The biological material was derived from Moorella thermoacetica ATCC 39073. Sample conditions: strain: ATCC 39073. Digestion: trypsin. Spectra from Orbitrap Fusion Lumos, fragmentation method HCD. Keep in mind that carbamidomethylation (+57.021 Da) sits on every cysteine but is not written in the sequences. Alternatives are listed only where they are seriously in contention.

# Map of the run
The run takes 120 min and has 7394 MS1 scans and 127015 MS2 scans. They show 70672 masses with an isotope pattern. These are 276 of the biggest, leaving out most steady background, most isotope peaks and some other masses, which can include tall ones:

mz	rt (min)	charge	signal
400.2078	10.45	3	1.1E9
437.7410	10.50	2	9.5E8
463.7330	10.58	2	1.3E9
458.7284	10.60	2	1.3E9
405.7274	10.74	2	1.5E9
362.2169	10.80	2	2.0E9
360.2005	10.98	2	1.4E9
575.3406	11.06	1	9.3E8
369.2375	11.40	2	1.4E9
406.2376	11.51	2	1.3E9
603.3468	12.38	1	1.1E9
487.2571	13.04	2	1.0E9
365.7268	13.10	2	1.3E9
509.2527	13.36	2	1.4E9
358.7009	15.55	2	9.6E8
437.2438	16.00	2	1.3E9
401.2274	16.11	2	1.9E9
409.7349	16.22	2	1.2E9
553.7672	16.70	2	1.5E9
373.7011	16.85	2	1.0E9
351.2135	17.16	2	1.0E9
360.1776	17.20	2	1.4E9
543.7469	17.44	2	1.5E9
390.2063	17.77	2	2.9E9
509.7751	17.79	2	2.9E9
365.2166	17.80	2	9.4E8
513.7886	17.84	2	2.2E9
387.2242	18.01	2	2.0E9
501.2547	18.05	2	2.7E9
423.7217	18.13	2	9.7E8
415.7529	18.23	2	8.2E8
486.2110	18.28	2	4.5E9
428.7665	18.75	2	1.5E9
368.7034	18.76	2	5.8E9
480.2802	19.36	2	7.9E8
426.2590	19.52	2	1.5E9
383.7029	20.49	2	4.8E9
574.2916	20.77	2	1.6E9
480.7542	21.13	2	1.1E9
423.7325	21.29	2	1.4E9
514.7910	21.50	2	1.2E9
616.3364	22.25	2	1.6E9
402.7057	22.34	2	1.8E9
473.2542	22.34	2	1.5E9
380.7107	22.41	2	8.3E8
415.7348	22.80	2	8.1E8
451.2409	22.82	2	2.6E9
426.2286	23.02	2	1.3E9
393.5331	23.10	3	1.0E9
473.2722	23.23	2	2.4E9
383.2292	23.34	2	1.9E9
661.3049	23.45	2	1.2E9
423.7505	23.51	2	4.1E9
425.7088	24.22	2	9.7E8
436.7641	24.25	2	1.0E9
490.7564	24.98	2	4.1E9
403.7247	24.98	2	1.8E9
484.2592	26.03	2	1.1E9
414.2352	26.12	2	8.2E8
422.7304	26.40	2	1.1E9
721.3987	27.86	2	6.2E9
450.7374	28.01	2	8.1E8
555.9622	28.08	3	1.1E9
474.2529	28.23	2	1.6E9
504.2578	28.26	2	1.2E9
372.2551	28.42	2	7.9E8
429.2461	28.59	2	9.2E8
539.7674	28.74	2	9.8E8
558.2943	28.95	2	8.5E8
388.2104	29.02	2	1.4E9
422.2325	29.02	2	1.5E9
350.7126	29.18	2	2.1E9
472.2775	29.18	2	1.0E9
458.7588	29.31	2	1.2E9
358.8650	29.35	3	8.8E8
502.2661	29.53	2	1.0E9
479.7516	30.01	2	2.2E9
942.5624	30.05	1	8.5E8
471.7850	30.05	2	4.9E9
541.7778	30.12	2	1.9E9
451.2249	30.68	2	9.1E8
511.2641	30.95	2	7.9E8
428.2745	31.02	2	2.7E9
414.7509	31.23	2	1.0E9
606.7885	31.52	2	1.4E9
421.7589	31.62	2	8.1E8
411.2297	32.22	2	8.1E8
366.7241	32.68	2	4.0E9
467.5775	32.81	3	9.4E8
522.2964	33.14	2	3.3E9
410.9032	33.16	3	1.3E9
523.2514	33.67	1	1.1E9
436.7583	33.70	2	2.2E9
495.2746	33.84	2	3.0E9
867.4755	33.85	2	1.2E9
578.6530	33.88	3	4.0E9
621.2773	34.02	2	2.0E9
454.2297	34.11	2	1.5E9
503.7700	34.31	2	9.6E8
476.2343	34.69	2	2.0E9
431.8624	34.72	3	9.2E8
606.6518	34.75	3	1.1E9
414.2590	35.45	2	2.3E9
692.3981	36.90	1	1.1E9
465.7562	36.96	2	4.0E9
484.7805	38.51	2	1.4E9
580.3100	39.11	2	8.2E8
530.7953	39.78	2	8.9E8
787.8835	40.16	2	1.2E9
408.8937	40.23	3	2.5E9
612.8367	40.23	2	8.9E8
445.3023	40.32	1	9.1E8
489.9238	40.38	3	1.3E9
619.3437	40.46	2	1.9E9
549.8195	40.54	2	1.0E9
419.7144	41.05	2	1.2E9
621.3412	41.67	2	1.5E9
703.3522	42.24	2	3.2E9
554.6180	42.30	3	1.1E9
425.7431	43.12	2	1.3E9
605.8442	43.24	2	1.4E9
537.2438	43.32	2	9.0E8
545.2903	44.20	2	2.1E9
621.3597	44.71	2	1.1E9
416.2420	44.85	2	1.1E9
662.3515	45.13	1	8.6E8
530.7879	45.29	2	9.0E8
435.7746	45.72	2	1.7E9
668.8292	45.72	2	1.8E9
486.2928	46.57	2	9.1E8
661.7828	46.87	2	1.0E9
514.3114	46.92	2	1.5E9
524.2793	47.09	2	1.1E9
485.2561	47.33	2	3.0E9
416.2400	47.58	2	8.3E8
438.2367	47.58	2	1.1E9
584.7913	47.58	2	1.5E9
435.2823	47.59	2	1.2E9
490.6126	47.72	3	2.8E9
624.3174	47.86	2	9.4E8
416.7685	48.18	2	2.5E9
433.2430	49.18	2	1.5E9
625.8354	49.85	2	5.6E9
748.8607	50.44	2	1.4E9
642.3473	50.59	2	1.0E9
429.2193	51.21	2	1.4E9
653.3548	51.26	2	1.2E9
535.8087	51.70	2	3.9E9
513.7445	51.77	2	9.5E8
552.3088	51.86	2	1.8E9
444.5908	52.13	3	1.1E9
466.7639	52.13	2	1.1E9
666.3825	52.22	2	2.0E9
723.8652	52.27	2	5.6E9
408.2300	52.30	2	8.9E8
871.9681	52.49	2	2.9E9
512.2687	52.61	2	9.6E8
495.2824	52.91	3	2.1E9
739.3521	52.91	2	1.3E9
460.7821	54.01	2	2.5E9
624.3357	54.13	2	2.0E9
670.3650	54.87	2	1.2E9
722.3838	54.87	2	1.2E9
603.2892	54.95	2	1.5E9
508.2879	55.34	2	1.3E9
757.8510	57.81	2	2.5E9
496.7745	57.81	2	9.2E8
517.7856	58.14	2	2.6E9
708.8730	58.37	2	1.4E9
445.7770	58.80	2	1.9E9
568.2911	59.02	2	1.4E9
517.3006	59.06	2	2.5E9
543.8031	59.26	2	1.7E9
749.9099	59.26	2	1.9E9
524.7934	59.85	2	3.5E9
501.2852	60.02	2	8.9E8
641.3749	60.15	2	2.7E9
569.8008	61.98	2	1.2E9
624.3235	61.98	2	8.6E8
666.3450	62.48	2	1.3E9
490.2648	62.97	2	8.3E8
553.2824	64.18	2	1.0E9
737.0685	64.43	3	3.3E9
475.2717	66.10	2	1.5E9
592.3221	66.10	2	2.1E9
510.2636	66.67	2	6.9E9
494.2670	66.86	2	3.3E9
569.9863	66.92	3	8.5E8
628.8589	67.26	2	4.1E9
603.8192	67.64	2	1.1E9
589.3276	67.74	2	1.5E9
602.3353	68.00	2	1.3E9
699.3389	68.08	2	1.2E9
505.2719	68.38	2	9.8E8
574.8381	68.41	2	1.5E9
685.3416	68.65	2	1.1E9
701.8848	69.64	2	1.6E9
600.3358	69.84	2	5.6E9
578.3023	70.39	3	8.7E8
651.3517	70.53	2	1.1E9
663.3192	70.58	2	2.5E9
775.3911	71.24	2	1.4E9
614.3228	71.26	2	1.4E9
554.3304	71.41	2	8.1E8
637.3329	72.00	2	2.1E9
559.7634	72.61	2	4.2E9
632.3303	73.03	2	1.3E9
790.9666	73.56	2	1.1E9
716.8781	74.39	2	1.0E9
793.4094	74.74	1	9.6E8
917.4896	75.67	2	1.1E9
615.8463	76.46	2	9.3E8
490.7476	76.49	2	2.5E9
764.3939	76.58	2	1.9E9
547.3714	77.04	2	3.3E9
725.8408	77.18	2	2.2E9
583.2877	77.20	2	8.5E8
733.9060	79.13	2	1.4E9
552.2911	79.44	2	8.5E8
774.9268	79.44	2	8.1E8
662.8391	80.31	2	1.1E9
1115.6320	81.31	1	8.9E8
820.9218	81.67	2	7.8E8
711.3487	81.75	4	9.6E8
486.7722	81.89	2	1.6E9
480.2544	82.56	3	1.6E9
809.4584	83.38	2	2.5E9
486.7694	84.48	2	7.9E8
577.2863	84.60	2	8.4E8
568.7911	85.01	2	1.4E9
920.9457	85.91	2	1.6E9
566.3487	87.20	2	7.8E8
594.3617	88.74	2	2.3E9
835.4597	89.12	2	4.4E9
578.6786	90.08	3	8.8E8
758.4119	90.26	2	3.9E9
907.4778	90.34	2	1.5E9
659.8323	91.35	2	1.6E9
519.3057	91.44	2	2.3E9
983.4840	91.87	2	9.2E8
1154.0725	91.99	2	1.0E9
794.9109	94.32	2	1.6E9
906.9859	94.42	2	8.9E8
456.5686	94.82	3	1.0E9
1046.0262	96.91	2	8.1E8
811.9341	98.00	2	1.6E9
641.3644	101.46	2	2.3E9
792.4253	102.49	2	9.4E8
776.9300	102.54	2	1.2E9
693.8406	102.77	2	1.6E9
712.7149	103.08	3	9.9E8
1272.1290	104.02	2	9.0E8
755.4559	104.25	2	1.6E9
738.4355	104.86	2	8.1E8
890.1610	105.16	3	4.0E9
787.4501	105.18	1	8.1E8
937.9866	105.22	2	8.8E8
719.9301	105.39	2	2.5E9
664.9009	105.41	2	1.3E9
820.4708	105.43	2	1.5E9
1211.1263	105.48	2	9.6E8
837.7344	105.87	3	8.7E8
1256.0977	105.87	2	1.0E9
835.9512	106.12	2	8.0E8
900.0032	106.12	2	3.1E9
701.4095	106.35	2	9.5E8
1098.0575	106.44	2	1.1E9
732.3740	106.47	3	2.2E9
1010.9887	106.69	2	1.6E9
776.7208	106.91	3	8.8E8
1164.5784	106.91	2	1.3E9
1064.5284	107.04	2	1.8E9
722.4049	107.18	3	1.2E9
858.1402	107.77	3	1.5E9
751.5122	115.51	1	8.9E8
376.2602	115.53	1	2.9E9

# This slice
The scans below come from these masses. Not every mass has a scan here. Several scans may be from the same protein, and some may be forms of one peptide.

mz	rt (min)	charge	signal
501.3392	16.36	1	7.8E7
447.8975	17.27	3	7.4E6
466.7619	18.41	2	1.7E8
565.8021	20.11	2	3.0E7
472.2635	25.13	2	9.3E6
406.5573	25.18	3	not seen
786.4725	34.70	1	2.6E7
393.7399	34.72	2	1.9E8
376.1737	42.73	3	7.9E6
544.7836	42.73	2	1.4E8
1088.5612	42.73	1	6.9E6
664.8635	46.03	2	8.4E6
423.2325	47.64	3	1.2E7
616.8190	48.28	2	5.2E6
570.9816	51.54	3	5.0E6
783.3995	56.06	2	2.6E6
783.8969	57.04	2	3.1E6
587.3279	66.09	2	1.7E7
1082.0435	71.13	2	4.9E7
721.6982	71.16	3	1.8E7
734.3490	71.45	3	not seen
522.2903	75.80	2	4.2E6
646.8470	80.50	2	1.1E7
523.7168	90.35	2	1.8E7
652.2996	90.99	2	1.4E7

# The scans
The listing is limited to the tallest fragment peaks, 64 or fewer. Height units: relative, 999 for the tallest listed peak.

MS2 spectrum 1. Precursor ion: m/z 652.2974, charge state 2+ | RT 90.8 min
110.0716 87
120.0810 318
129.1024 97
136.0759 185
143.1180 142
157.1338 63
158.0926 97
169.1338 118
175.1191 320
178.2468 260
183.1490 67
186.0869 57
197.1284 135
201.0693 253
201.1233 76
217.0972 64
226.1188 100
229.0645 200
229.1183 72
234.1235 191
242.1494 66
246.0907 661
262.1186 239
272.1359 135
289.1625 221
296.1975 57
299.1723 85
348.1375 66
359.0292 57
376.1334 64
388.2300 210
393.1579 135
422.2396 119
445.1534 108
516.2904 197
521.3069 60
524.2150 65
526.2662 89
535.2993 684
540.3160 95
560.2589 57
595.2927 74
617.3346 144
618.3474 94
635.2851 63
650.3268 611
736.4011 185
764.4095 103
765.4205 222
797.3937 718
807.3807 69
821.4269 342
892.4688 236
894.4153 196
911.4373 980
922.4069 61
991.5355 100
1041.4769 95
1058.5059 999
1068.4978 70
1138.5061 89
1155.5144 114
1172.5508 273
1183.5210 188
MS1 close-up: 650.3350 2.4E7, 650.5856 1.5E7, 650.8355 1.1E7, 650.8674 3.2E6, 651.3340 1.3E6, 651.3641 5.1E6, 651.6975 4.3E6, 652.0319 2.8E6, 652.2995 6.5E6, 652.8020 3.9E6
Interpreted peaks: 120.0810 [imm F], 158.0926 [y1-NH3], 175.1191 [y1], 229.0645 [b2-NH3], 234.1235 [int. NF-CO], 246.0907 [b2], 262.1186 [int. NF], 272.1359 [y2-NH3], 289.1625 [y2], 376.1334 [b3-NH3], 388.2300 [y3], 393.1579 [b3], 524.2150 [int. FNFD], 535.2993 [y4], 650.3268 [y5], 797.3937 [y6], 894.4153 [y7-NH3], 911.4373 [y7], 1041.4769 [y8-NH3], 1058.5059 [y8], 1155.5144 [y9-NH3], 1172.5508 [y9]
Best hit: MNFNFDFVNR
Est. probability: 99%

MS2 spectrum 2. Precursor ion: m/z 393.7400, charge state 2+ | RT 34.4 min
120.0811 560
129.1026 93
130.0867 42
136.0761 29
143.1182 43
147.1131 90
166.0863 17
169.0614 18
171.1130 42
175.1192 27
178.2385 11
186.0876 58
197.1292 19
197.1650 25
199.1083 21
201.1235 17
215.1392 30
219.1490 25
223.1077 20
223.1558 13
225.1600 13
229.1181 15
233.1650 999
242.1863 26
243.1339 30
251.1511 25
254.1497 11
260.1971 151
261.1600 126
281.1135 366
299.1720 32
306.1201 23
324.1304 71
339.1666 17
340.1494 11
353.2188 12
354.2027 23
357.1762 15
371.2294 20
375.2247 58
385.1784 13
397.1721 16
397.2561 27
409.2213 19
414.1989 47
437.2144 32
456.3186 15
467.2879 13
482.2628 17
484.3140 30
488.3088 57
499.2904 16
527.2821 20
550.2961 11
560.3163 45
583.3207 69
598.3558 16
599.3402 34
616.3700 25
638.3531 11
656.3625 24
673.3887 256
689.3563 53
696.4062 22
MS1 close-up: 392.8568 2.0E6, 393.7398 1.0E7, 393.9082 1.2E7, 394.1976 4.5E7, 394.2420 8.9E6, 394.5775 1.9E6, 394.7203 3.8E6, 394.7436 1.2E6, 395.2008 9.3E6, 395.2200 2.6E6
Interpreted peaks: 129.1026 [y1-H2O], 130.0867 [y1-NH3], 143.1182 [a2], 147.1131 [y1], 171.1130 [b2], 260.1971 [y2], 299.1720 [b3], 357.1762 [int. QLD], 375.2247 [y3], 414.1989 [int. GQLD], 488.3088 [y4], 499.2904 [a5], 527.2821 [b5], 598.3558 [y5-H2O], 599.3402 [y5-NH3], 616.3700 [y5], 656.3625 [y6-NH3], 673.3887 [y6]
Best hit: LGQLDLK
Est. probability: 99%
Likely co-fragmented peptide: KLELLGEHLK, 3+, precursor 393.91. Ions: 242.1863 [b2], 371.2294 [b3], 397.2561 [y3], 484.3140 [b4], 583.3207 [y5], 696.4062 [y6]

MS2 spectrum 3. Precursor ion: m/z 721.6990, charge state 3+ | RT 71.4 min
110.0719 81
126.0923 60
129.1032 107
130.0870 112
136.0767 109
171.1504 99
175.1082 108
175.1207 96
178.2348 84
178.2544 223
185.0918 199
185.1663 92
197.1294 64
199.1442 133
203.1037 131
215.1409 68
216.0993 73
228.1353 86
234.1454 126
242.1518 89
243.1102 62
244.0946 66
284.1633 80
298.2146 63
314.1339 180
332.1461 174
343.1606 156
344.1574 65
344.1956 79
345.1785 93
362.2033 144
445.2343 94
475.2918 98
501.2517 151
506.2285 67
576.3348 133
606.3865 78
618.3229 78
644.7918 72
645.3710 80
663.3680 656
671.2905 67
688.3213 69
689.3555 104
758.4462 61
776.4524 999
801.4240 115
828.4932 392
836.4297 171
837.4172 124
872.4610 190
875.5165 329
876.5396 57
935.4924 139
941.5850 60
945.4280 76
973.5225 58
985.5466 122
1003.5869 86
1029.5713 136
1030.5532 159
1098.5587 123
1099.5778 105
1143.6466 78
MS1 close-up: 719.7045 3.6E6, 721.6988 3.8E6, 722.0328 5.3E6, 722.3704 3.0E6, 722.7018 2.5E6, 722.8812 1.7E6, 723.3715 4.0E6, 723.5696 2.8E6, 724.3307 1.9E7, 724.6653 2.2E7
Interpreted peaks: 129.1032 [y1-H2O], 130.0870 [y1-NH3], 175.1082 [a2], 185.0918 [b2-H2O], 197.1294 [int. TL-H2O], 203.1037 [b2], 215.1409 [int. TL], 216.0993 [int. TN], 228.1353 [int. LN], 234.1454 [y2], 242.1518 [int. LQ], 243.1102 [int. NQ], 244.0946 [int. NE], 314.1339 [b3-H2O], 332.1461 [b3], 344.1574 [int. QTN], 344.1956 [y3-H2O], 345.1785 [y3-NH3], 362.2033 [y3], 445.2343 [b4], 475.2918 [y4], 576.3348 [y5], 663.3680 [y6], 671.2905 [b6-NH3], 688.3213 [b6], 758.4462 [y7-H2O], 776.4524 [y7], 875.5165 [y8], 945.4280 [b8], 1003.5869 [y9]
Best hit: TTELNEEQTNQVISTLQSK
Est. probability: 99%

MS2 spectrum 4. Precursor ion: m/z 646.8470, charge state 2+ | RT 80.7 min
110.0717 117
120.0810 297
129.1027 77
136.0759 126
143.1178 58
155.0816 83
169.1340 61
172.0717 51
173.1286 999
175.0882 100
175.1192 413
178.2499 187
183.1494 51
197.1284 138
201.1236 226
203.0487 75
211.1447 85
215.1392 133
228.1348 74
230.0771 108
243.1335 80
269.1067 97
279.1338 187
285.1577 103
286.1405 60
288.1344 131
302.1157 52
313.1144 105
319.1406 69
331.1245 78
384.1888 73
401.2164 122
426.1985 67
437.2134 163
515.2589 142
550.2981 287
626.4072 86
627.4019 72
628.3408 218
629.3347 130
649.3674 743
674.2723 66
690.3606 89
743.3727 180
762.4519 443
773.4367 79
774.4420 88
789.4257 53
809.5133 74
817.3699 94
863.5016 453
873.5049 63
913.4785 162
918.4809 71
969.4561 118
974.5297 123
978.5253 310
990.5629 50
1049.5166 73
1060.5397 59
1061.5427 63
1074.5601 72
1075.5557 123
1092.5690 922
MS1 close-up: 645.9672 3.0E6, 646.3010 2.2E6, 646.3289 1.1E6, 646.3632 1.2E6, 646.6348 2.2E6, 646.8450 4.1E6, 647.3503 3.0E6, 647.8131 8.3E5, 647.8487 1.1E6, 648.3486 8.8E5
Interpreted peaks: 120.0810 [imm F], 173.1286 [a2], 175.1192 [y1], 197.1284 [int. TI-H2O], 201.1236 [b2], 215.1392 [int. TI], 228.1348 [int. IN], 230.0771 [int. ND], 313.1144 [int. NDT-H2O], 331.1245 [int. NDT], 437.2134 [y3], 550.2981 [y4], 649.3674 [y5], 762.4519 [y6], 863.5016 [y7], 978.5253 [y8], 1074.5601 [y9-H2O], 1092.5690 [y9]
Best hit: SINDTIVIFDR
Est. probability: 99%

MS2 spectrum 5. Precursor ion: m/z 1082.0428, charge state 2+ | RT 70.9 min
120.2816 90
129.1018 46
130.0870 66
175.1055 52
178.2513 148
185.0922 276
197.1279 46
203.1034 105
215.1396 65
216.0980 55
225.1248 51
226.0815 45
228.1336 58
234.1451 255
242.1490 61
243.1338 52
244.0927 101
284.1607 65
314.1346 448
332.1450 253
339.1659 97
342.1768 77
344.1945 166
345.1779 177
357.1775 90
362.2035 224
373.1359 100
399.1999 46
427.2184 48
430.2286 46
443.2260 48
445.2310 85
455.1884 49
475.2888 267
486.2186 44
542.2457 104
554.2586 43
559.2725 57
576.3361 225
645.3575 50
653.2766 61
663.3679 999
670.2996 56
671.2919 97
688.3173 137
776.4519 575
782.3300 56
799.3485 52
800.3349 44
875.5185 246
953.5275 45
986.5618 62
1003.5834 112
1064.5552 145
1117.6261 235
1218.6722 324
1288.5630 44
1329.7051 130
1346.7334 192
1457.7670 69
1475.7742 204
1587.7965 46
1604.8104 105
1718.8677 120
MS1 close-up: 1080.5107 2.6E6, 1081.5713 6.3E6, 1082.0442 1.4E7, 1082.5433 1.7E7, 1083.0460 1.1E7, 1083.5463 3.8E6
Same neutral mass as scan 3, in a different charge state and at about the same time. The peaks in common include that scan's y2, y3, y4, y5, y6, y7, y8 and y9.
Interpreted peaks: 129.1018 [y1-H2O], 130.0870 [y1-NH3], 175.1055 [a2], 185.0922 [b2-H2O], 197.1279 [int. TL-H2O], 203.1034 [b2], 215.1396 [int. TL], 216.0980 [int. TN], 225.1248 [int. EL-H2O], 226.0815 [int. NE-H2O], 228.1336 [int. LN], 234.1451 [y2], 242.1490 [int. LQ], 243.1338 [int. EL], 244.0927 [int. NE], 314.1346 [b3-H2O], 332.1450 [b3], 339.1659 [int. ELN-H2O], 342.1768 [int. NQV], 344.1945 [y3-H2O], 345.1779 [y3-NH3], 357.1775 [int. ELN], 362.2035 [y3], 373.1359 [int. NEE], 427.2184 [b4-H2O], 430.2286 [int. STLQ], 443.2260 [int. TNQV], 445.2310 [b4], 475.2888 [y4], 486.2186 [int. ELNE], 542.2457 [b5-NH3], 559.2725 [b5], 576.3361 [y5], 645.3575 [y6-H2O], 663.3679 [y6], 670.2996 [b6-H2O], 671.2919 [b6-NH3], 688.3173 [b6], 776.4519 [y7], 799.3485 [b7-H2O], 800.3349 [b7-NH3], 875.5185 [y8], 986.5618 [y9-NH3], 1003.5834 [y9], 1117.6261 [y10], 1218.6722 [y11], 1288.5630 [b11], 1329.7051 [y12-NH3], 1346.7334 [y12], 1457.7670 [y13-H2O], 1475.7742 [y13], 1587.7965 [y14-NH3], 1604.8104 [y14], 1718.8677 [y15]
Best hit: TTELNEEQTNQVISTLQSK
Est. probability: 99%

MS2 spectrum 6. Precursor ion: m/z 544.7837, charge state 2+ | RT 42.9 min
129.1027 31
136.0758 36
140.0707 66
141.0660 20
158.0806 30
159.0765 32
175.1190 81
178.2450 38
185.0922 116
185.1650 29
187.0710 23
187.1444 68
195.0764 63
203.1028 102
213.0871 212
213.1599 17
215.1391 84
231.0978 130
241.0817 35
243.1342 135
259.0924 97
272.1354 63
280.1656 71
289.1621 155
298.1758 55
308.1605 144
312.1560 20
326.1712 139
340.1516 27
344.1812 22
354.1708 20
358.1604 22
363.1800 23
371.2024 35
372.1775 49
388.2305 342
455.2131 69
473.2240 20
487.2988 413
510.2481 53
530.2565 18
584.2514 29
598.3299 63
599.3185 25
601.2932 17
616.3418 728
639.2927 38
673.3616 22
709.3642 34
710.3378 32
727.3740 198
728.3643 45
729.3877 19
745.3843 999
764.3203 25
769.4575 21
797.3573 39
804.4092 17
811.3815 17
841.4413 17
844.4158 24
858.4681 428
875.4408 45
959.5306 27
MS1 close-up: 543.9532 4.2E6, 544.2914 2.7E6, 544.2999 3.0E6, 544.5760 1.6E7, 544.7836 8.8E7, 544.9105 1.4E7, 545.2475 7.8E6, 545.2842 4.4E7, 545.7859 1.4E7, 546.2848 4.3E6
Interpreted peaks: 175.1190 [y1], 187.1444 [int. TI-CO], 203.1028 [a2], 213.0871 [b2-H2O], 215.1391 [int. TI], 231.0978 [b2], 241.0817 [int. EE-H2O], 243.1342 [int. IE], 259.0924 [int. EE], 272.1354 [y2-NH3], 289.1621 [y2], 326.1712 [b3-H2O], 340.1516 [int. EEV-H2O], 344.1812 [b3], 358.1604 [int. EEV], 371.2024 [y3-NH3], 372.1775 [int. IEE], 388.2305 [y3], 455.2131 [b4-H2O], 473.2240 [b4], 487.2988 [y4], 584.2514 [b5-H2O], 598.3299 [y5-H2O], 599.3185 [y5-NH3], 616.3418 [y5], 727.3740 [y6-H2O], 728.3643 [y6-NH3], 745.3843 [y6], 841.4413 [y7-NH3], 858.4681 [y7]
Best hit: ETIEEVVNR
Est. probability: 99%
Likely co-fragmented peptide: GKYDANDASAEFMGR, 3+, precursor 544.58. Ions: 363.1800 [y3], 510.2481 [y4], 639.2927 [y5], 764.3203 [b7], 797.3573 [y7]

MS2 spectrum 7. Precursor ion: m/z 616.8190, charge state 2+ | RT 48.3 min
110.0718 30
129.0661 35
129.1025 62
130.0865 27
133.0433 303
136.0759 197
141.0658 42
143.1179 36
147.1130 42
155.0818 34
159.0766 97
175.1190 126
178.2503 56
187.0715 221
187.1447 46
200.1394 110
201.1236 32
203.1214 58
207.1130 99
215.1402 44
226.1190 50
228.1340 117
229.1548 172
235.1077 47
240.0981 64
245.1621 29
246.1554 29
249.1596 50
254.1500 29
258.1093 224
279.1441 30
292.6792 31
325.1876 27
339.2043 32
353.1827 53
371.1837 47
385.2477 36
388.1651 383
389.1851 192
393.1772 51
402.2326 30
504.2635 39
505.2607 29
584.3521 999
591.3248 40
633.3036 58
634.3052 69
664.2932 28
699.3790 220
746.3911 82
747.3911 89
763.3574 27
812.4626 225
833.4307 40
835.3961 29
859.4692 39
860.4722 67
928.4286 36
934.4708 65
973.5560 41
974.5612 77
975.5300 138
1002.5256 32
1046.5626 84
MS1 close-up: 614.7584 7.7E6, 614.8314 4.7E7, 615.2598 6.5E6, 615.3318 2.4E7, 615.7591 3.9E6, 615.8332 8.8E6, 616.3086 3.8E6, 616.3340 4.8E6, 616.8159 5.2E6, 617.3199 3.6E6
Interpreted peaks: 136.0759 [imm Y], 159.0766 [a2], 175.1190 [y1], 187.0715 [b2], 207.1130 [int. AY-CO], 226.1190 [int. PQ], 235.1077 [int. AY], 240.0981 [b3-H2O], 246.1554 [y2], 258.1093 [b3], 292.6792 [y5^2], 339.2043 [int. PQI], 584.3521 [y5], 699.3790 [y6], 812.4626 [y7], 975.5300 [y8], 1046.5626 [y9]
Best hit: GEAYLDPQIAR
Est. probability: 99%

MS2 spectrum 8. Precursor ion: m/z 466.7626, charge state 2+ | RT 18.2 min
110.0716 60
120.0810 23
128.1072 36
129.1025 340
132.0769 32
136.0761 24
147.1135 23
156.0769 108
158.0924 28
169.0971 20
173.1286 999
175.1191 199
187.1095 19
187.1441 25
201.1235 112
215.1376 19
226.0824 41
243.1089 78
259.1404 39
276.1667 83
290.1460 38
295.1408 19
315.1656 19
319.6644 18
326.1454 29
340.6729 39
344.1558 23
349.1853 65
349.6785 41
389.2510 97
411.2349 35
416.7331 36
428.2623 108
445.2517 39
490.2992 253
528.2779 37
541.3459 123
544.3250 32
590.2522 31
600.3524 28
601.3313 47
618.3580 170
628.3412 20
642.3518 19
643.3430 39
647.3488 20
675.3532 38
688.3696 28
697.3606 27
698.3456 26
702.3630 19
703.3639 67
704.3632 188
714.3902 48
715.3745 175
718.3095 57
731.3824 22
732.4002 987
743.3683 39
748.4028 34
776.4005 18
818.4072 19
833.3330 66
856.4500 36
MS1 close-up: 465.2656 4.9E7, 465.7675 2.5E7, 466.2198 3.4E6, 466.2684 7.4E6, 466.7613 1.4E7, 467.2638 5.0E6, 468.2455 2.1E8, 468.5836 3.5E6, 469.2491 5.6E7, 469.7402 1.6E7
Interpreted peaks: 158.0924 [y1-NH3], 173.1286 [a2], 175.1191 [y1], 187.1441 [int. TL-CO], 201.1235 [b2], 215.1376 [int. TL], 243.1089 [int. NQ], 259.1404 [y2-NH3], 276.1667 [y2], 315.1656 [b3], 326.1454 [int. NQT-H2O], 344.1558 [int. NQT], 389.2510 [y3], 490.2992 [y4], 600.3524 [y5-H2O], 601.3313 [y5-NH3], 618.3580 [y5], 714.3902 [y6-H2O], 715.3745 [y6-NH3], 732.4002 [y6]
Best hit: SINQTLTR
Est. probability: 99%

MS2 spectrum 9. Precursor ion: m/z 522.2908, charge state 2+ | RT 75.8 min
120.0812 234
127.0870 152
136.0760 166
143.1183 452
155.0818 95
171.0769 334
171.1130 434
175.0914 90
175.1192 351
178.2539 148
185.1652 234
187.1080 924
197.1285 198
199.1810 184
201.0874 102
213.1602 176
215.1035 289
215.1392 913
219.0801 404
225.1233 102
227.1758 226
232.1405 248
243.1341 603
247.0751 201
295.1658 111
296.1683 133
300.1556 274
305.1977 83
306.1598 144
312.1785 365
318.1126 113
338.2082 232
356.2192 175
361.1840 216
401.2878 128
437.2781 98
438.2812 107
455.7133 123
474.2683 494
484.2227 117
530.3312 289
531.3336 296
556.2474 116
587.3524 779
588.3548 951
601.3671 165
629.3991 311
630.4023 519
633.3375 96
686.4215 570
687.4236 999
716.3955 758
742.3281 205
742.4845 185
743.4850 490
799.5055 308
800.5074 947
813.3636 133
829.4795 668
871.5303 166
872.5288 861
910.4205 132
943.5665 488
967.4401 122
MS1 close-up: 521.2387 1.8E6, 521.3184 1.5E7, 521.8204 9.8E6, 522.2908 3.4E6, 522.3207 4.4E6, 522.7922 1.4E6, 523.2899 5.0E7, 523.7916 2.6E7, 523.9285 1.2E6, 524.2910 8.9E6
Interpreted peaks: 187.1080 [a2], 215.1035 [b2], 601.3671 [y6], 716.3955 [y7], 829.4795 [y8]
Best hit: DVLDGLNLGK
Est. probability: 90%
Likely co-fragmented peptide: EIIVLLEGR, 2+, precursor 521.32. Ions: 175.1192 [y1], 232.1405 [y2], 243.1341 [b2], 356.2192 [b3], 361.1840 [y3], 474.2683 [y4], 587.3524 [y5], 686.4215 [y6], 799.5055 [y7]

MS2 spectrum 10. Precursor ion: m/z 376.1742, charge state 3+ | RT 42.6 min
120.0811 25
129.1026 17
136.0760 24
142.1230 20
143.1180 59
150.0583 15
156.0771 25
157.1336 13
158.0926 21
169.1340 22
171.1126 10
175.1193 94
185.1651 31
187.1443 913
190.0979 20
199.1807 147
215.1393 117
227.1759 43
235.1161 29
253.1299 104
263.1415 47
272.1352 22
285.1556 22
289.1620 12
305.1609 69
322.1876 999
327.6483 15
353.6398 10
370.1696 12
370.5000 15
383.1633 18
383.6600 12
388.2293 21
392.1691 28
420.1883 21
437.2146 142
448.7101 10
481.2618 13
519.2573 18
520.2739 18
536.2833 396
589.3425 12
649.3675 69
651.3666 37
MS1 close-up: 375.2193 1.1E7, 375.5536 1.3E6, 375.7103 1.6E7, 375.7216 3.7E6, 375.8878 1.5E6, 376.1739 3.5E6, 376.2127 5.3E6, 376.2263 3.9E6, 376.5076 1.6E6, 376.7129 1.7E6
Interpreted peaks: 158.0926 [y1-NH3], 175.1193 [y1], 272.1352 [y2-NH3], 289.1620 [y2], 327.6483 [y5^2], 370.1696 [precursor-H2O^3], 370.5000 [precursor-NH3^3], 383.1633 [y6-H2O^2], 383.6600 [y6-NH3^2], 388.2293 [y3], 392.1691 [y6^2], 448.7101 [y7^2]
Best hit: ETIEEVVNR and a calcium ion in place of two protons (+37.947 Da), position not fixed by the fragments
Est. probability: 40%

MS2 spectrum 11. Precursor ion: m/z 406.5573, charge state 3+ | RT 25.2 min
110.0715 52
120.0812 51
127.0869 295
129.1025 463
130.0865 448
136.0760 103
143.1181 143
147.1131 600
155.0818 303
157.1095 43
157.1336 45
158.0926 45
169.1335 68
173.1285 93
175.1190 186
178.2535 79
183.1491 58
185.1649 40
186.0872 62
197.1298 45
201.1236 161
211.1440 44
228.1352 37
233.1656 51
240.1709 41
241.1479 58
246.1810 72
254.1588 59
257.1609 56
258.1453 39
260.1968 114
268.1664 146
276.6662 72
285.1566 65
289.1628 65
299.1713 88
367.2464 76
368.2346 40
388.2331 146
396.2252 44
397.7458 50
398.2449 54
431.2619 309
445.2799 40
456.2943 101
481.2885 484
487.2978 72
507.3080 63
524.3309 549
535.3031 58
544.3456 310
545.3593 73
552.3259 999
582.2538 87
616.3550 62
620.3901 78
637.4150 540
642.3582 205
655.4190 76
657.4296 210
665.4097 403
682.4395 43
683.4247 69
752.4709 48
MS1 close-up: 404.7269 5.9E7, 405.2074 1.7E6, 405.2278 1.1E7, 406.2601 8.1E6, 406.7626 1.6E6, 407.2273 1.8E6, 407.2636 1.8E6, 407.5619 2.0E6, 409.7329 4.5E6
Interpreted peaks: 157.1095 [y1-H2O], 158.0926 [y1-NH3], 175.1190 [y1], 258.1453 [b2], 289.1628 [y2], 388.2331 [y3], 487.2978 [y4]
Best hit: KETIEEVVNR picked at isotope +1
Est. probability: 75%

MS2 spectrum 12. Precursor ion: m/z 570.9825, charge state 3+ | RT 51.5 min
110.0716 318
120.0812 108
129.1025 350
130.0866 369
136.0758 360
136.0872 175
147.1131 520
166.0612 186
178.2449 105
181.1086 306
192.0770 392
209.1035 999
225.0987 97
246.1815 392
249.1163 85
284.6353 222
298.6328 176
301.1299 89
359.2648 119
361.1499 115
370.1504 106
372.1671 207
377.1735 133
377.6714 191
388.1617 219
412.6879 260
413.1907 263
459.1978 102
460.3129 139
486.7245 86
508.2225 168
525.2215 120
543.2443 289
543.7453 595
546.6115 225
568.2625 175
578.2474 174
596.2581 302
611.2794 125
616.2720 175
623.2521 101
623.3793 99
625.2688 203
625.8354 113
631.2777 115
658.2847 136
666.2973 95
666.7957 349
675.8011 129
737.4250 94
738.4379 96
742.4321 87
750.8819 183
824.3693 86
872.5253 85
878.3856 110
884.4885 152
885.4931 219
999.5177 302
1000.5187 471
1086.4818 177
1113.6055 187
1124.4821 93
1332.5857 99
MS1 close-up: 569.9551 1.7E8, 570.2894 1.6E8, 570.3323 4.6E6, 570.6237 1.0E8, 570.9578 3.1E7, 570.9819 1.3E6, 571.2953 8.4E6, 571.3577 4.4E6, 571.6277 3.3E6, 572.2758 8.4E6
Interpreted peaks: none made
Best hit: not identified
Several fragments fit a peptide of similar m/z: AHYSHIDFNYTIVK, 3+, precursor 569.96. Ions: 147.1131 [y1], 209.1035 [b2], 246.1815 [y2], 359.2648 [y3], 372.1671 [b3], 459.1978 [b4], 460.3129 [y4], 596.2581 [b5], 623.3793 [y5], 824.3693 [b7], 884.4885 [y7], 999.5177 [y8]

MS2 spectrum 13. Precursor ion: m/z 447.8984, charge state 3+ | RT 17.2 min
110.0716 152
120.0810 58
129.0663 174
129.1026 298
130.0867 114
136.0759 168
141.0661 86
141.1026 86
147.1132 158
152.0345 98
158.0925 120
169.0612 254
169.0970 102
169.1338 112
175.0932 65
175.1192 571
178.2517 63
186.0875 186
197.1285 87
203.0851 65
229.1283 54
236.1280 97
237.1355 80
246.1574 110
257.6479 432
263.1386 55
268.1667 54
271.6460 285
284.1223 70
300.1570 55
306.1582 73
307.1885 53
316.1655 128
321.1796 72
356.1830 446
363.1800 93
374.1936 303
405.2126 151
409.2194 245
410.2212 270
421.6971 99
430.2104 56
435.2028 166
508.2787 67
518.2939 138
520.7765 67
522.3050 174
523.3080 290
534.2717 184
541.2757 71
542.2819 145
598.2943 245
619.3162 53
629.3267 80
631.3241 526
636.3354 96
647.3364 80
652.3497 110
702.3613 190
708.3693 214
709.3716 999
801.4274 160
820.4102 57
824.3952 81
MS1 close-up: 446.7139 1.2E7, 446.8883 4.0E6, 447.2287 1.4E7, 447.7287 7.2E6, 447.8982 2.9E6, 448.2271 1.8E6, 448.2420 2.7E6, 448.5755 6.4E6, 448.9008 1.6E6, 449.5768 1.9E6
Interpreted peaks: 141.0661 [b2-H2O], 158.0925 [b3^2], 175.1192 [y1], 405.2126 [y3], 518.2939 [y4], 541.2757 [b5], 598.2943 [b6], 629.3267 [y5-H2O], 647.3364 [y5], 824.3952 [b8]
Best hit: ASRPEGPELTER
Est. probability: 99%
Likely co-fragmented peptide: HVHPAVAPVMER, 3+, precursor 448.24. Ions: 237.1355 [b2], 374.1936 [b3], 435.2028 [y3], 534.2717 [y4], 542.2819 [b5], 631.3241 [y5], 702.3613 [y6], 801.4274 [y7]

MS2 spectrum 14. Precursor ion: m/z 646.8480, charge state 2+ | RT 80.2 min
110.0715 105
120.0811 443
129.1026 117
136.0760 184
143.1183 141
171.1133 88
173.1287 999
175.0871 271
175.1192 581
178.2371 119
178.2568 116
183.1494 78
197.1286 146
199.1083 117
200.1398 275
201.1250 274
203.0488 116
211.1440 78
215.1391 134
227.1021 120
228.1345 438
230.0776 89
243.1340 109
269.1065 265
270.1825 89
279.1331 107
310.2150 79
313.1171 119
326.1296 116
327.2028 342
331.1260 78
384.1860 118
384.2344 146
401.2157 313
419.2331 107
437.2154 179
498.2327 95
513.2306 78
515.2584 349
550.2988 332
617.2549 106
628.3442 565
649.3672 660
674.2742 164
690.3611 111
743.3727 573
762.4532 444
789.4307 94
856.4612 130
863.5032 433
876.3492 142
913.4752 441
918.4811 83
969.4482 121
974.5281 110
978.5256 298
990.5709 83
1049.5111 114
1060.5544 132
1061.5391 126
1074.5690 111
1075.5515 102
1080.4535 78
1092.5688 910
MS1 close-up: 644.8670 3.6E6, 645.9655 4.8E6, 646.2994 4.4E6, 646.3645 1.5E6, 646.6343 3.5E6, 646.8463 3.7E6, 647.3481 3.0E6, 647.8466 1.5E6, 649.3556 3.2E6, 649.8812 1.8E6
Same precursor as scan 4. Shared peaks include that scan's y1, y3, y4, y5, y6, y7, y8 and y9.
Interpreted peaks: 120.0811 [imm F], 173.1287 [a2], 175.1192 [y1], 197.1286 [int. TI-H2O], 200.1398 [int. IN-CO], 201.1250 [b2], 215.1391 [int. TI], 228.1345 [int. IN], 230.0776 [int. ND], 313.1171 [int. NDT-H2O], 331.1260 [int. NDT], 437.2154 [y3], 513.2306 [b5-H2O], 550.2988 [y4], 649.3672 [y5], 762.4532 [y6], 863.5032 [y7], 978.5256 [y8], 1074.5690 [y9-H2O], 1075.5515 [y9-NH3], 1092.5688 [y9]
Best hit: SINDTIVIFDR
Est. probability: 99%

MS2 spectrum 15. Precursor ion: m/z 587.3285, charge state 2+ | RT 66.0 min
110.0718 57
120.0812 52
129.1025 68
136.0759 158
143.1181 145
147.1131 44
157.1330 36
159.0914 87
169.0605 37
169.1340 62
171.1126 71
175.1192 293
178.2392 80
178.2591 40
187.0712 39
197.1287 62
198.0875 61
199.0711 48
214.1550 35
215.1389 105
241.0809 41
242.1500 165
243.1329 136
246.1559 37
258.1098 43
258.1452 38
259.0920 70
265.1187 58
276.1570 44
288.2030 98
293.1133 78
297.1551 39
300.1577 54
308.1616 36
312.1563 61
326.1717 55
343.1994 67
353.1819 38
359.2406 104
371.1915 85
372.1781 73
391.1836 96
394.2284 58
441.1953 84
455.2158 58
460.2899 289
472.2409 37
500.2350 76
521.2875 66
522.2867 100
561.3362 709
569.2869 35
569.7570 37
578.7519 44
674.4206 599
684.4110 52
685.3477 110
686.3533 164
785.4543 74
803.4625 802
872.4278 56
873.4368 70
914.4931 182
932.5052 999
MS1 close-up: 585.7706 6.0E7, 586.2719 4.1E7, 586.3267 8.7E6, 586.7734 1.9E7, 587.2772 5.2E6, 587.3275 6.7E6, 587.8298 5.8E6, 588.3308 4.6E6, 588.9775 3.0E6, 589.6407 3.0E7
Interpreted peaks: 143.1181 [int. GI-CO], 171.1126 [int. GI], 175.1192 [y1], 197.1287 [int. LT-H2O], 214.1550 [a3], 215.1389 [int. LT], 241.0809 [int. EE-H2O], 242.1500 [b3], 243.1329 [int. IE], 259.0920 [int. EE], 288.2030 [y2], 300.1577 [int. GIE], 343.1994 [a4], 353.1819 [b4-H2O], 359.2406 [y3], 371.1915 [b4], 372.1781 [int. IEE], 460.2899 [y4], 472.2409 [a5], 500.2350 [b5], 561.3362 [y5], 674.4206 [y6], 785.4543 [y7-H2O], 803.4625 [y7], 914.4931 [y8-H2O], 932.5052 [y8]
Best hit: AGIEELTTAIR
Est. probability: 99%

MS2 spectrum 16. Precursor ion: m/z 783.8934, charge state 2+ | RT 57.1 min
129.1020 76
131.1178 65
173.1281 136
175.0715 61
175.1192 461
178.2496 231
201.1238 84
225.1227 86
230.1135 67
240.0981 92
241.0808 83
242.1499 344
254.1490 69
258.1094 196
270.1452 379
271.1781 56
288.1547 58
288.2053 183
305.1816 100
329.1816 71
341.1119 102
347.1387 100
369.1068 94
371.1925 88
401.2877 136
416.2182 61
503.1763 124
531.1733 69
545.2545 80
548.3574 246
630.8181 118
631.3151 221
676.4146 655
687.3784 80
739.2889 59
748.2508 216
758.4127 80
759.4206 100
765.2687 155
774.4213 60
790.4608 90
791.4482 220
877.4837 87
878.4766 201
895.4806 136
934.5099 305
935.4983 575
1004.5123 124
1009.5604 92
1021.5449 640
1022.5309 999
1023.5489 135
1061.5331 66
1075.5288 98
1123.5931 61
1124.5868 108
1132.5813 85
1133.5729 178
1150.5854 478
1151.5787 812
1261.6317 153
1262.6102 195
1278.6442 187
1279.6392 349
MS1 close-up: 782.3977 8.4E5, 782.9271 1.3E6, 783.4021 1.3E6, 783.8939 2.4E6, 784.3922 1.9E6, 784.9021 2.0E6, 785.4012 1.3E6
Interpreted peaks: 173.1281 [int. SI-CO], 175.0715 [b2], 175.1192 [y1], 201.1238 [int. SI], 230.1135 [int. QE-CO], 240.0981 [int. QE-H2O], 242.1499 [int. IQ], 258.1094 [int. QE], 270.1452 [b3-H2O], 271.1781 [y2-NH3], 288.1547 [b3], 288.2053 [y2], 329.1816 [int. SIQ], 371.1925 [int. IQE], 401.2877 [y3], 416.2182 [b4], 545.2545 [b5], 548.3574 [y4], 631.3151 [y11-H2O^2], 676.4146 [y5], 774.4213 [y6-NH3], 791.4482 [y6], 878.4766 [y7], 935.4983 [y8], 1004.5123 [y9-H2O], 1022.5309 [y9], 1133.5729 [y10-H2O], 1151.5787 [y10], 1261.6317 [y11-H2O], 1262.6102 [y11-NH3], 1279.6392 [y11]
Best hit: SSIQESGSN(+0.98)QFLIR
Est. probability: 95%

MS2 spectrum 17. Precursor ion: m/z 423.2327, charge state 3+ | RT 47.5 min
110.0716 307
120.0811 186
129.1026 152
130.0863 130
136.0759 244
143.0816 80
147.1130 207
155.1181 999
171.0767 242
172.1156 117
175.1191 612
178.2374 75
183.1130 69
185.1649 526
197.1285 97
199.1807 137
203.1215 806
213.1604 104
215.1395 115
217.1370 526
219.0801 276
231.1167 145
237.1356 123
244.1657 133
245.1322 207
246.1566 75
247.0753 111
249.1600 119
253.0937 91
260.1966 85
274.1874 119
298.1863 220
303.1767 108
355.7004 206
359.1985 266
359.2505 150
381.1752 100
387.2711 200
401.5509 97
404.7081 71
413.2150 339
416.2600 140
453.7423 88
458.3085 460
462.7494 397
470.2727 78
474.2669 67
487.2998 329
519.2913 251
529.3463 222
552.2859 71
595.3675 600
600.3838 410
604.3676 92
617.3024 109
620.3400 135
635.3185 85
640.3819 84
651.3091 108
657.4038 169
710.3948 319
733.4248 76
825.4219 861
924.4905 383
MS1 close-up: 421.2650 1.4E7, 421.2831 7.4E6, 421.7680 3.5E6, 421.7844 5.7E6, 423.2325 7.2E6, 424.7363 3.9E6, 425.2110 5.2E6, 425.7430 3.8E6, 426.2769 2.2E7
Interpreted peaks: 110.0716 [imm H], 175.1191 [y1], 185.1649 [int. LV-CO], 203.1215 [a2], 213.1604 [int. LV], 217.1370 [int. ML-CO], 231.1167 [b2], 245.1322 [int. ML], 253.0937 [int. DH], 274.1874 [y2], 298.1863 [y5^2], 355.7004 [y6^2], 387.2711 [y3], 413.2150 [y7^2], 453.7423 [y8-H2O^2], 458.3085 [y4], 462.7494 [y8^2], 519.2913 [y9^2], 595.3675 [y5], 710.3948 [y6], 825.4219 [y7], 924.4905 [y8]
Best hit: VMLVDDHALVR
Est. probability: 99%

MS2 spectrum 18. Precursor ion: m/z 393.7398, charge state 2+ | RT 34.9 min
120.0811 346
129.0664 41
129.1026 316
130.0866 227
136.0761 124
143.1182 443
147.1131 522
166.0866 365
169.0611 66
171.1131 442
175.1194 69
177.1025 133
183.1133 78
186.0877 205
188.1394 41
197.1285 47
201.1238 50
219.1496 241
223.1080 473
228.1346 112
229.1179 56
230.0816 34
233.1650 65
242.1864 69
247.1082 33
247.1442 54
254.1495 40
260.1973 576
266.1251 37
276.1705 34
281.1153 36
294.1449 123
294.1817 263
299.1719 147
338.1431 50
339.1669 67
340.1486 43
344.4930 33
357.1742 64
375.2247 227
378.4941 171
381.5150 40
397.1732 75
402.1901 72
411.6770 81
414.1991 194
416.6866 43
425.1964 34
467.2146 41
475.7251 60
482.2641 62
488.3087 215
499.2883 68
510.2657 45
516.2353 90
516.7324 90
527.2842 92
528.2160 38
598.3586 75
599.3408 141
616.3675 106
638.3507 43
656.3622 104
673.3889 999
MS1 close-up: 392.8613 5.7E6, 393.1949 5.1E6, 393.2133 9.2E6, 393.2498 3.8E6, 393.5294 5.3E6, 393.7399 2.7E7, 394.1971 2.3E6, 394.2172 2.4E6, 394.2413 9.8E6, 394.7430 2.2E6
Same precursor as scan 2 and at about the same time. Recurring here: scan 2's b3, b5, y1, y2, y3, y4, y5 and y6.
Interpreted peaks: 129.1026 [y1-H2O], 130.0866 [y1-NH3], 143.1182 [a2], 147.1131 [y1], 171.1131 [b2], 186.0877 [int. GQ], 201.1238 [int. LD-CO], 229.1179 [int. LD], 242.1864 [y2-H2O], 260.1973 [y2], 299.1719 [b3], 375.2247 [y3], 414.1991 [int. GQLD], 488.3087 [y4], 499.2883 [a5], 527.2842 [b5], 598.3586 [y5-H2O], 599.3408 [y5-NH3], 616.3675 [y5], 656.3622 [y6-NH3], 673.3889 [y6]
Best hit: LGQLDLK
Est. probability: 99%

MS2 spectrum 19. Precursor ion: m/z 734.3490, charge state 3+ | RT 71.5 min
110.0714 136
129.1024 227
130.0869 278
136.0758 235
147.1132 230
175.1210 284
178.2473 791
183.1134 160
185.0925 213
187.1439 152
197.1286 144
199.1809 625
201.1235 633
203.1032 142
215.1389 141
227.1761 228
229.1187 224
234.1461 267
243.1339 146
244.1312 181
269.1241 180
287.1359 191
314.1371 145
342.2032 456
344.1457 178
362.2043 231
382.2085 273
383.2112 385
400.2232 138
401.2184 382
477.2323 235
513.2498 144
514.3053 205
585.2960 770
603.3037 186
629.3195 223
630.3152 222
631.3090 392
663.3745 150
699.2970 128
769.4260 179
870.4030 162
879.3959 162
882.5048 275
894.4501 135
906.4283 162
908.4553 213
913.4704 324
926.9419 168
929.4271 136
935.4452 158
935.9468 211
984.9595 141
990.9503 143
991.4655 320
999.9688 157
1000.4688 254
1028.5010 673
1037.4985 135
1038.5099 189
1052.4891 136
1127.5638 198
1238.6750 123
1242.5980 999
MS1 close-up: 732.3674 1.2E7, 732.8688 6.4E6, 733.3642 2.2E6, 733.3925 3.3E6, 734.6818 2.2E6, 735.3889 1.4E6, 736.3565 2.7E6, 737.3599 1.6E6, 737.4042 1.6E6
Interpreted peaks: 129.1024 [y1-H2O], 130.0869 [y1-NH3], 147.1132 [y1], 185.0925 [b2-H2O], 203.1032 [b2], 234.1461 [y2], 314.1371 [b3-H2O], 362.2043 [y3], 663.3745 [y6], 870.4030 [y15-NH3^2], 926.9419 [y16-NH3^2], 935.4452 [y16^2], 935.9468 [y16^2+i], 991.4655 [y17-NH3^2], 999.9688 [y17^2], 1000.4688 [y17^2+i]
Best hit: TTELNEEQTNQVISTLQSK with a potassium ion in place of a proton (+37.956 Da); the site is not settled
Est. probability: 40%

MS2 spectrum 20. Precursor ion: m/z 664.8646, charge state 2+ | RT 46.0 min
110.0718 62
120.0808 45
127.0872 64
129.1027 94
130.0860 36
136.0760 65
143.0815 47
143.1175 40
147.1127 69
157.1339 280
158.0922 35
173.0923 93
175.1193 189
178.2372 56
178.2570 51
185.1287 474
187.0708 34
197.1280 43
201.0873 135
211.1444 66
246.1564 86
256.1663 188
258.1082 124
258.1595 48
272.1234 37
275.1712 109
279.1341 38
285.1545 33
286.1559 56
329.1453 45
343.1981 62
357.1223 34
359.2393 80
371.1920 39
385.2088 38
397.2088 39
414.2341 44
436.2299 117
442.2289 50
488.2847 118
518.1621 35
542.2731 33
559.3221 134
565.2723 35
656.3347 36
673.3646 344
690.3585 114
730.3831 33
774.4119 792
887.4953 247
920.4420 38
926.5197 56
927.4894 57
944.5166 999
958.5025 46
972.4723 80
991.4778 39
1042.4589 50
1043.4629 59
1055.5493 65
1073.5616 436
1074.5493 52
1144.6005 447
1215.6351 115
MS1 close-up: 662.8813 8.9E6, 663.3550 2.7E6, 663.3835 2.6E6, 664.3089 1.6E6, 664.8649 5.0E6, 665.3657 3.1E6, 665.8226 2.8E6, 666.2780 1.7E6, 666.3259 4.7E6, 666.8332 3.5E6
Interpreted peaks: 143.0815 [int. AA], 157.1339 [a2], 158.0922 [y1-NH3], 173.0923 [int. AE-CO], 175.1193 [y1], 185.1287 [b2], 187.0708 [int. EG], 201.0873 [int. AE], 246.1564 [y2], 256.1663 [b3], 258.1082 [int. AEG], 272.1234 [int. AAE], 329.1453 [int. AAEG], 359.2393 [y3], 371.1920 [int. AEGL], 385.2088 [b4], 414.2341 [a5], 442.2289 [b5], 488.2847 [y4], 559.3221 [y5], 656.3347 [y6-NH3], 673.3646 [y6], 774.4119 [y7], 887.4953 [y8], 927.4894 [y9-NH3], 944.5166 [y9], 1055.5493 [y10-H2O], 1073.5616 [y10], 1144.6005 [y11], 1215.6351 [y12]
Best hit: LAAEGLTNAEIAR
Est. probability: 99%

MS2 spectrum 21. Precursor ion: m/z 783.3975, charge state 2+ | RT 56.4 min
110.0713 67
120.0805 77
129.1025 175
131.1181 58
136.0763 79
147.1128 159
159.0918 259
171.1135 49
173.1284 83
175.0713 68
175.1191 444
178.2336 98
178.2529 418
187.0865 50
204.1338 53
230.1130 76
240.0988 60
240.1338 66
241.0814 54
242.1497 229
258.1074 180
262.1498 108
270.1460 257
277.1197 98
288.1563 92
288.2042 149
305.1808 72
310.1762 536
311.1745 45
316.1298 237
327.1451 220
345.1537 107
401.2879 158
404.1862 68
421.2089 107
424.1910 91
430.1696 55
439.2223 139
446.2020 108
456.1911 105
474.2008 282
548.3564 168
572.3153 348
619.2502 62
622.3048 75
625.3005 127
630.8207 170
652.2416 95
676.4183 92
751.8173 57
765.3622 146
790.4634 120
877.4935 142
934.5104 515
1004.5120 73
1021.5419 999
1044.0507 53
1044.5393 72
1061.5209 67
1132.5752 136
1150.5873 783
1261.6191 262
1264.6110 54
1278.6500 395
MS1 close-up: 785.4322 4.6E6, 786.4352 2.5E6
Relative to scan 16, this peptide measures about 0.99 Da lighter. The peaks in common include scan 16's b2, b3, y1, y2, y3, y4 and y5. Moved by the same mass: that scan's y6 to 790.4634, y7 to 877.4935, y8 to 934.5104, y9 to 1021.5419, y10 to 1150.5873.
Interpreted peaks: 120.0805 [imm F], 175.0713 [b2], 175.1191 [y1], 230.1130 [int. QE-CO], 240.0988 [int. QE-H2O], 242.1497 [int. IQ], 258.1074 [int. QE], 270.1460 [b3-H2O], 288.1563 [b3], 288.2042 [y2], 401.2879 [y3], 548.3564 [y4], 630.8207 [y11-H2O^2], 676.4183 [y5], 790.4634 [y6], 877.4935 [y7], 934.5104 [y8], 1004.5120 [y9-NH3], 1021.5419 [y9], 1132.5752 [y10-H2O], 1150.5873 [y10], 1261.6191 [y11-NH3], 1278.6500 [y11]
Best hit: SSIQESGSNQFLIR
Est. probability: 99%

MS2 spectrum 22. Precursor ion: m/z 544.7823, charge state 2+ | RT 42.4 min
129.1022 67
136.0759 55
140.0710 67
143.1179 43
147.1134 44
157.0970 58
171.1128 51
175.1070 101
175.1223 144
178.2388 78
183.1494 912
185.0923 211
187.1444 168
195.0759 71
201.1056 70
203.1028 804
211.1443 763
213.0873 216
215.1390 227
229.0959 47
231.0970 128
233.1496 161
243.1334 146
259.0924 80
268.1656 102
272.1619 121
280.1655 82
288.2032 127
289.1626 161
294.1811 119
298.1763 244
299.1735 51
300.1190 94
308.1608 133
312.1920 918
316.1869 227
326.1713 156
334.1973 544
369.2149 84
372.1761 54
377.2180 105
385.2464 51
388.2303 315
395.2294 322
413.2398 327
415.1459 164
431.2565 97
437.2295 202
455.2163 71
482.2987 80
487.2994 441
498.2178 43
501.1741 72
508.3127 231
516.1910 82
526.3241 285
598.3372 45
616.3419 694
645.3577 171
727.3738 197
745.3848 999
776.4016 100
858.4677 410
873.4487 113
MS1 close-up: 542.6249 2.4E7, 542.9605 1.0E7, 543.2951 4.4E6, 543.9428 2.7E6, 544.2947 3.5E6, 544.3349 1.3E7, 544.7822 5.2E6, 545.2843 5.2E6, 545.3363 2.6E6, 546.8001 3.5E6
The same precursor as scan 6 and at about the same time. Recurring here: scan 6's b2, y2, y3, y4, y5, y6 and y7.
Interpreted peaks: 203.1028 [a2], 213.0873 [b2-H2O], 231.0970 [b2], 289.1626 [y2], 316.1869 [a3], 326.1713 [b3-H2O], 372.1761 [int. IEE], 388.2303 [y3], 455.2163 [b4-H2O], 487.2994 [y4], 598.3372 [y5-H2O], 616.3419 [y5], 727.3738 [y6-H2O], 745.3848 [y6], 858.4677 [y7]
Best hit: ETIEEVVNR
Est. probability: 99%
Likely co-fragmented peptide: ITPMVDGGGLK, 2+, precursor 544.29. Ions: 147.1134 [y1], 215.1390 [b2], 312.1920 [b3], 645.3577 [y7], 776.4016 [y8], 873.4487 [y9]

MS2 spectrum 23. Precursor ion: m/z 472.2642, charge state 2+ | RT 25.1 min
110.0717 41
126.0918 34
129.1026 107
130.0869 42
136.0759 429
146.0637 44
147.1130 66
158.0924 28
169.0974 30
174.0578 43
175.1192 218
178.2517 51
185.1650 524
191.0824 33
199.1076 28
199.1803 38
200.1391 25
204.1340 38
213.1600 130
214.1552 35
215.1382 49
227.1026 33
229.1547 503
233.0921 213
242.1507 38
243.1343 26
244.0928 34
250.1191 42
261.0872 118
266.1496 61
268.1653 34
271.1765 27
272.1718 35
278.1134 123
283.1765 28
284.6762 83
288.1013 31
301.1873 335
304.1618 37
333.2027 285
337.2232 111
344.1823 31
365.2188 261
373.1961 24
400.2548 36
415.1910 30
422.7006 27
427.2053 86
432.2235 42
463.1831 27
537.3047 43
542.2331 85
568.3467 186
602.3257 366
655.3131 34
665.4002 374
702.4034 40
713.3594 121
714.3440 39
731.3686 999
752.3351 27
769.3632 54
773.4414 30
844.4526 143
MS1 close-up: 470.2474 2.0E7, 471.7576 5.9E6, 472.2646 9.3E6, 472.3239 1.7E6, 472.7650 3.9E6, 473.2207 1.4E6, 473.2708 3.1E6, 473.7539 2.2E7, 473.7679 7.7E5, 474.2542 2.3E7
Interpreted peaks: 158.0924 [y1-NH3], 175.1192 [y1], 185.1650 [a2], 213.1600 [b2], 304.1618 [y2], 415.1910 [y3-NH3], 432.2235 [y3], 602.3257 [y5], 713.3594 [y6-H2O], 714.3440 [y6-NH3], 731.3686 [y6], 844.4526 [y7]
Best hit: VIEGLQER
Est. probability: 99%
Likely co-fragmented peptide: YNPPAVPGK, 2+, precursor 471.76. Ions: 147.1130 [y1], 204.1340 [y2], 278.1134 [b2], 301.1873 [y3], 400.2548 [y4], 568.3467 [y6], 665.4002 [y7]

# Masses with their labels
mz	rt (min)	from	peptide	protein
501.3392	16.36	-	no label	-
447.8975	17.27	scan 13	ASRPEGPELTER	Stage 0 sporulation protein A homolog (Q2RMH6)
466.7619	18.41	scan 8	SINQTLTR	secF
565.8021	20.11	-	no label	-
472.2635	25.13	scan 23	VIEGLQER	Stage 0 sporulation protein A homolog (Q2RMH6)
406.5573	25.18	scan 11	KETIEEVVNR picked at isotope +1 (uncertain)	secF, if the peptide is right
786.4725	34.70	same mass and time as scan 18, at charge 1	LGQLDLK	secF
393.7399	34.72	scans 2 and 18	LGQLDLK	secF
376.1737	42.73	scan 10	ETIEEVVNR, carrying a calcium ion in place of two protons (+37.947 Da) at an undetermined site (only a guess)	secF, if the peptide is right
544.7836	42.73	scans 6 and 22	ETIEEVVNR	secF
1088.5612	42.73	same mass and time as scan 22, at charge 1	ETIEEVVNR	secF
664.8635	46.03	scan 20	LAAEGLTNAEIAR	Stage 0 sporulation protein A homolog (Q2RMH6)
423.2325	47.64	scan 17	VMLVDDHALVR	Stage 0 sporulation protein A homolog (Q2RMH6)
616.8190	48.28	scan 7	GEAYLDPQIAR	Stage 0 sporulation protein A homolog (Q2RMH6)
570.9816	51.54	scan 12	no label	-
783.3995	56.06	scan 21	SSIQESGSNQFLIR	secF
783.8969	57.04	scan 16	SSIQESGSN(+0.98)QFLIR	secF
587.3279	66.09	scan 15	AGIEELTTAIR	Stage 0 sporulation protein A homolog (Q2RMH6)
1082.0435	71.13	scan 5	TTELNEEQTNQVISTLQSK	secF
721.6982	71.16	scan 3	TTELNEEQTNQVISTLQSK	secF
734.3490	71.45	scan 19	TTELNEEQTNQVISTLQSK, carrying a potassium ion in place of a proton (+37.956 Da) at an undetermined site (only a guess)	secF, if the peptide is right
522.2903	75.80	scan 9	DVLDGLNLGK	secF
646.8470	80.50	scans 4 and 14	SINDTIVIFDR	secF
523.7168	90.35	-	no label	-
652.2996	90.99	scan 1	MNFNFDFVNR	secF

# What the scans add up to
- Scans 1, 2, 3, 4, 5, 6, 8, 9, 14, 16, 18, 21 and 22: 8 peptides of Protein-export membrane protein SecF (secF, Q2RHU7). These scans cover residues 1-10, 63-112, 193-203 and 214-230 of its 310 residues. Scans 10, 11 and 19 may belong here too.
- Scans 7, 13, 15, 17, 20 and 23: 6 peptides of Stage 0 sporulation protein A homolog (Moth_0023, Q2RMH6). These scans cover residues 5-15, 108-118, 123-133, 135-142, 148-159 and 166-178 of its 221 residues.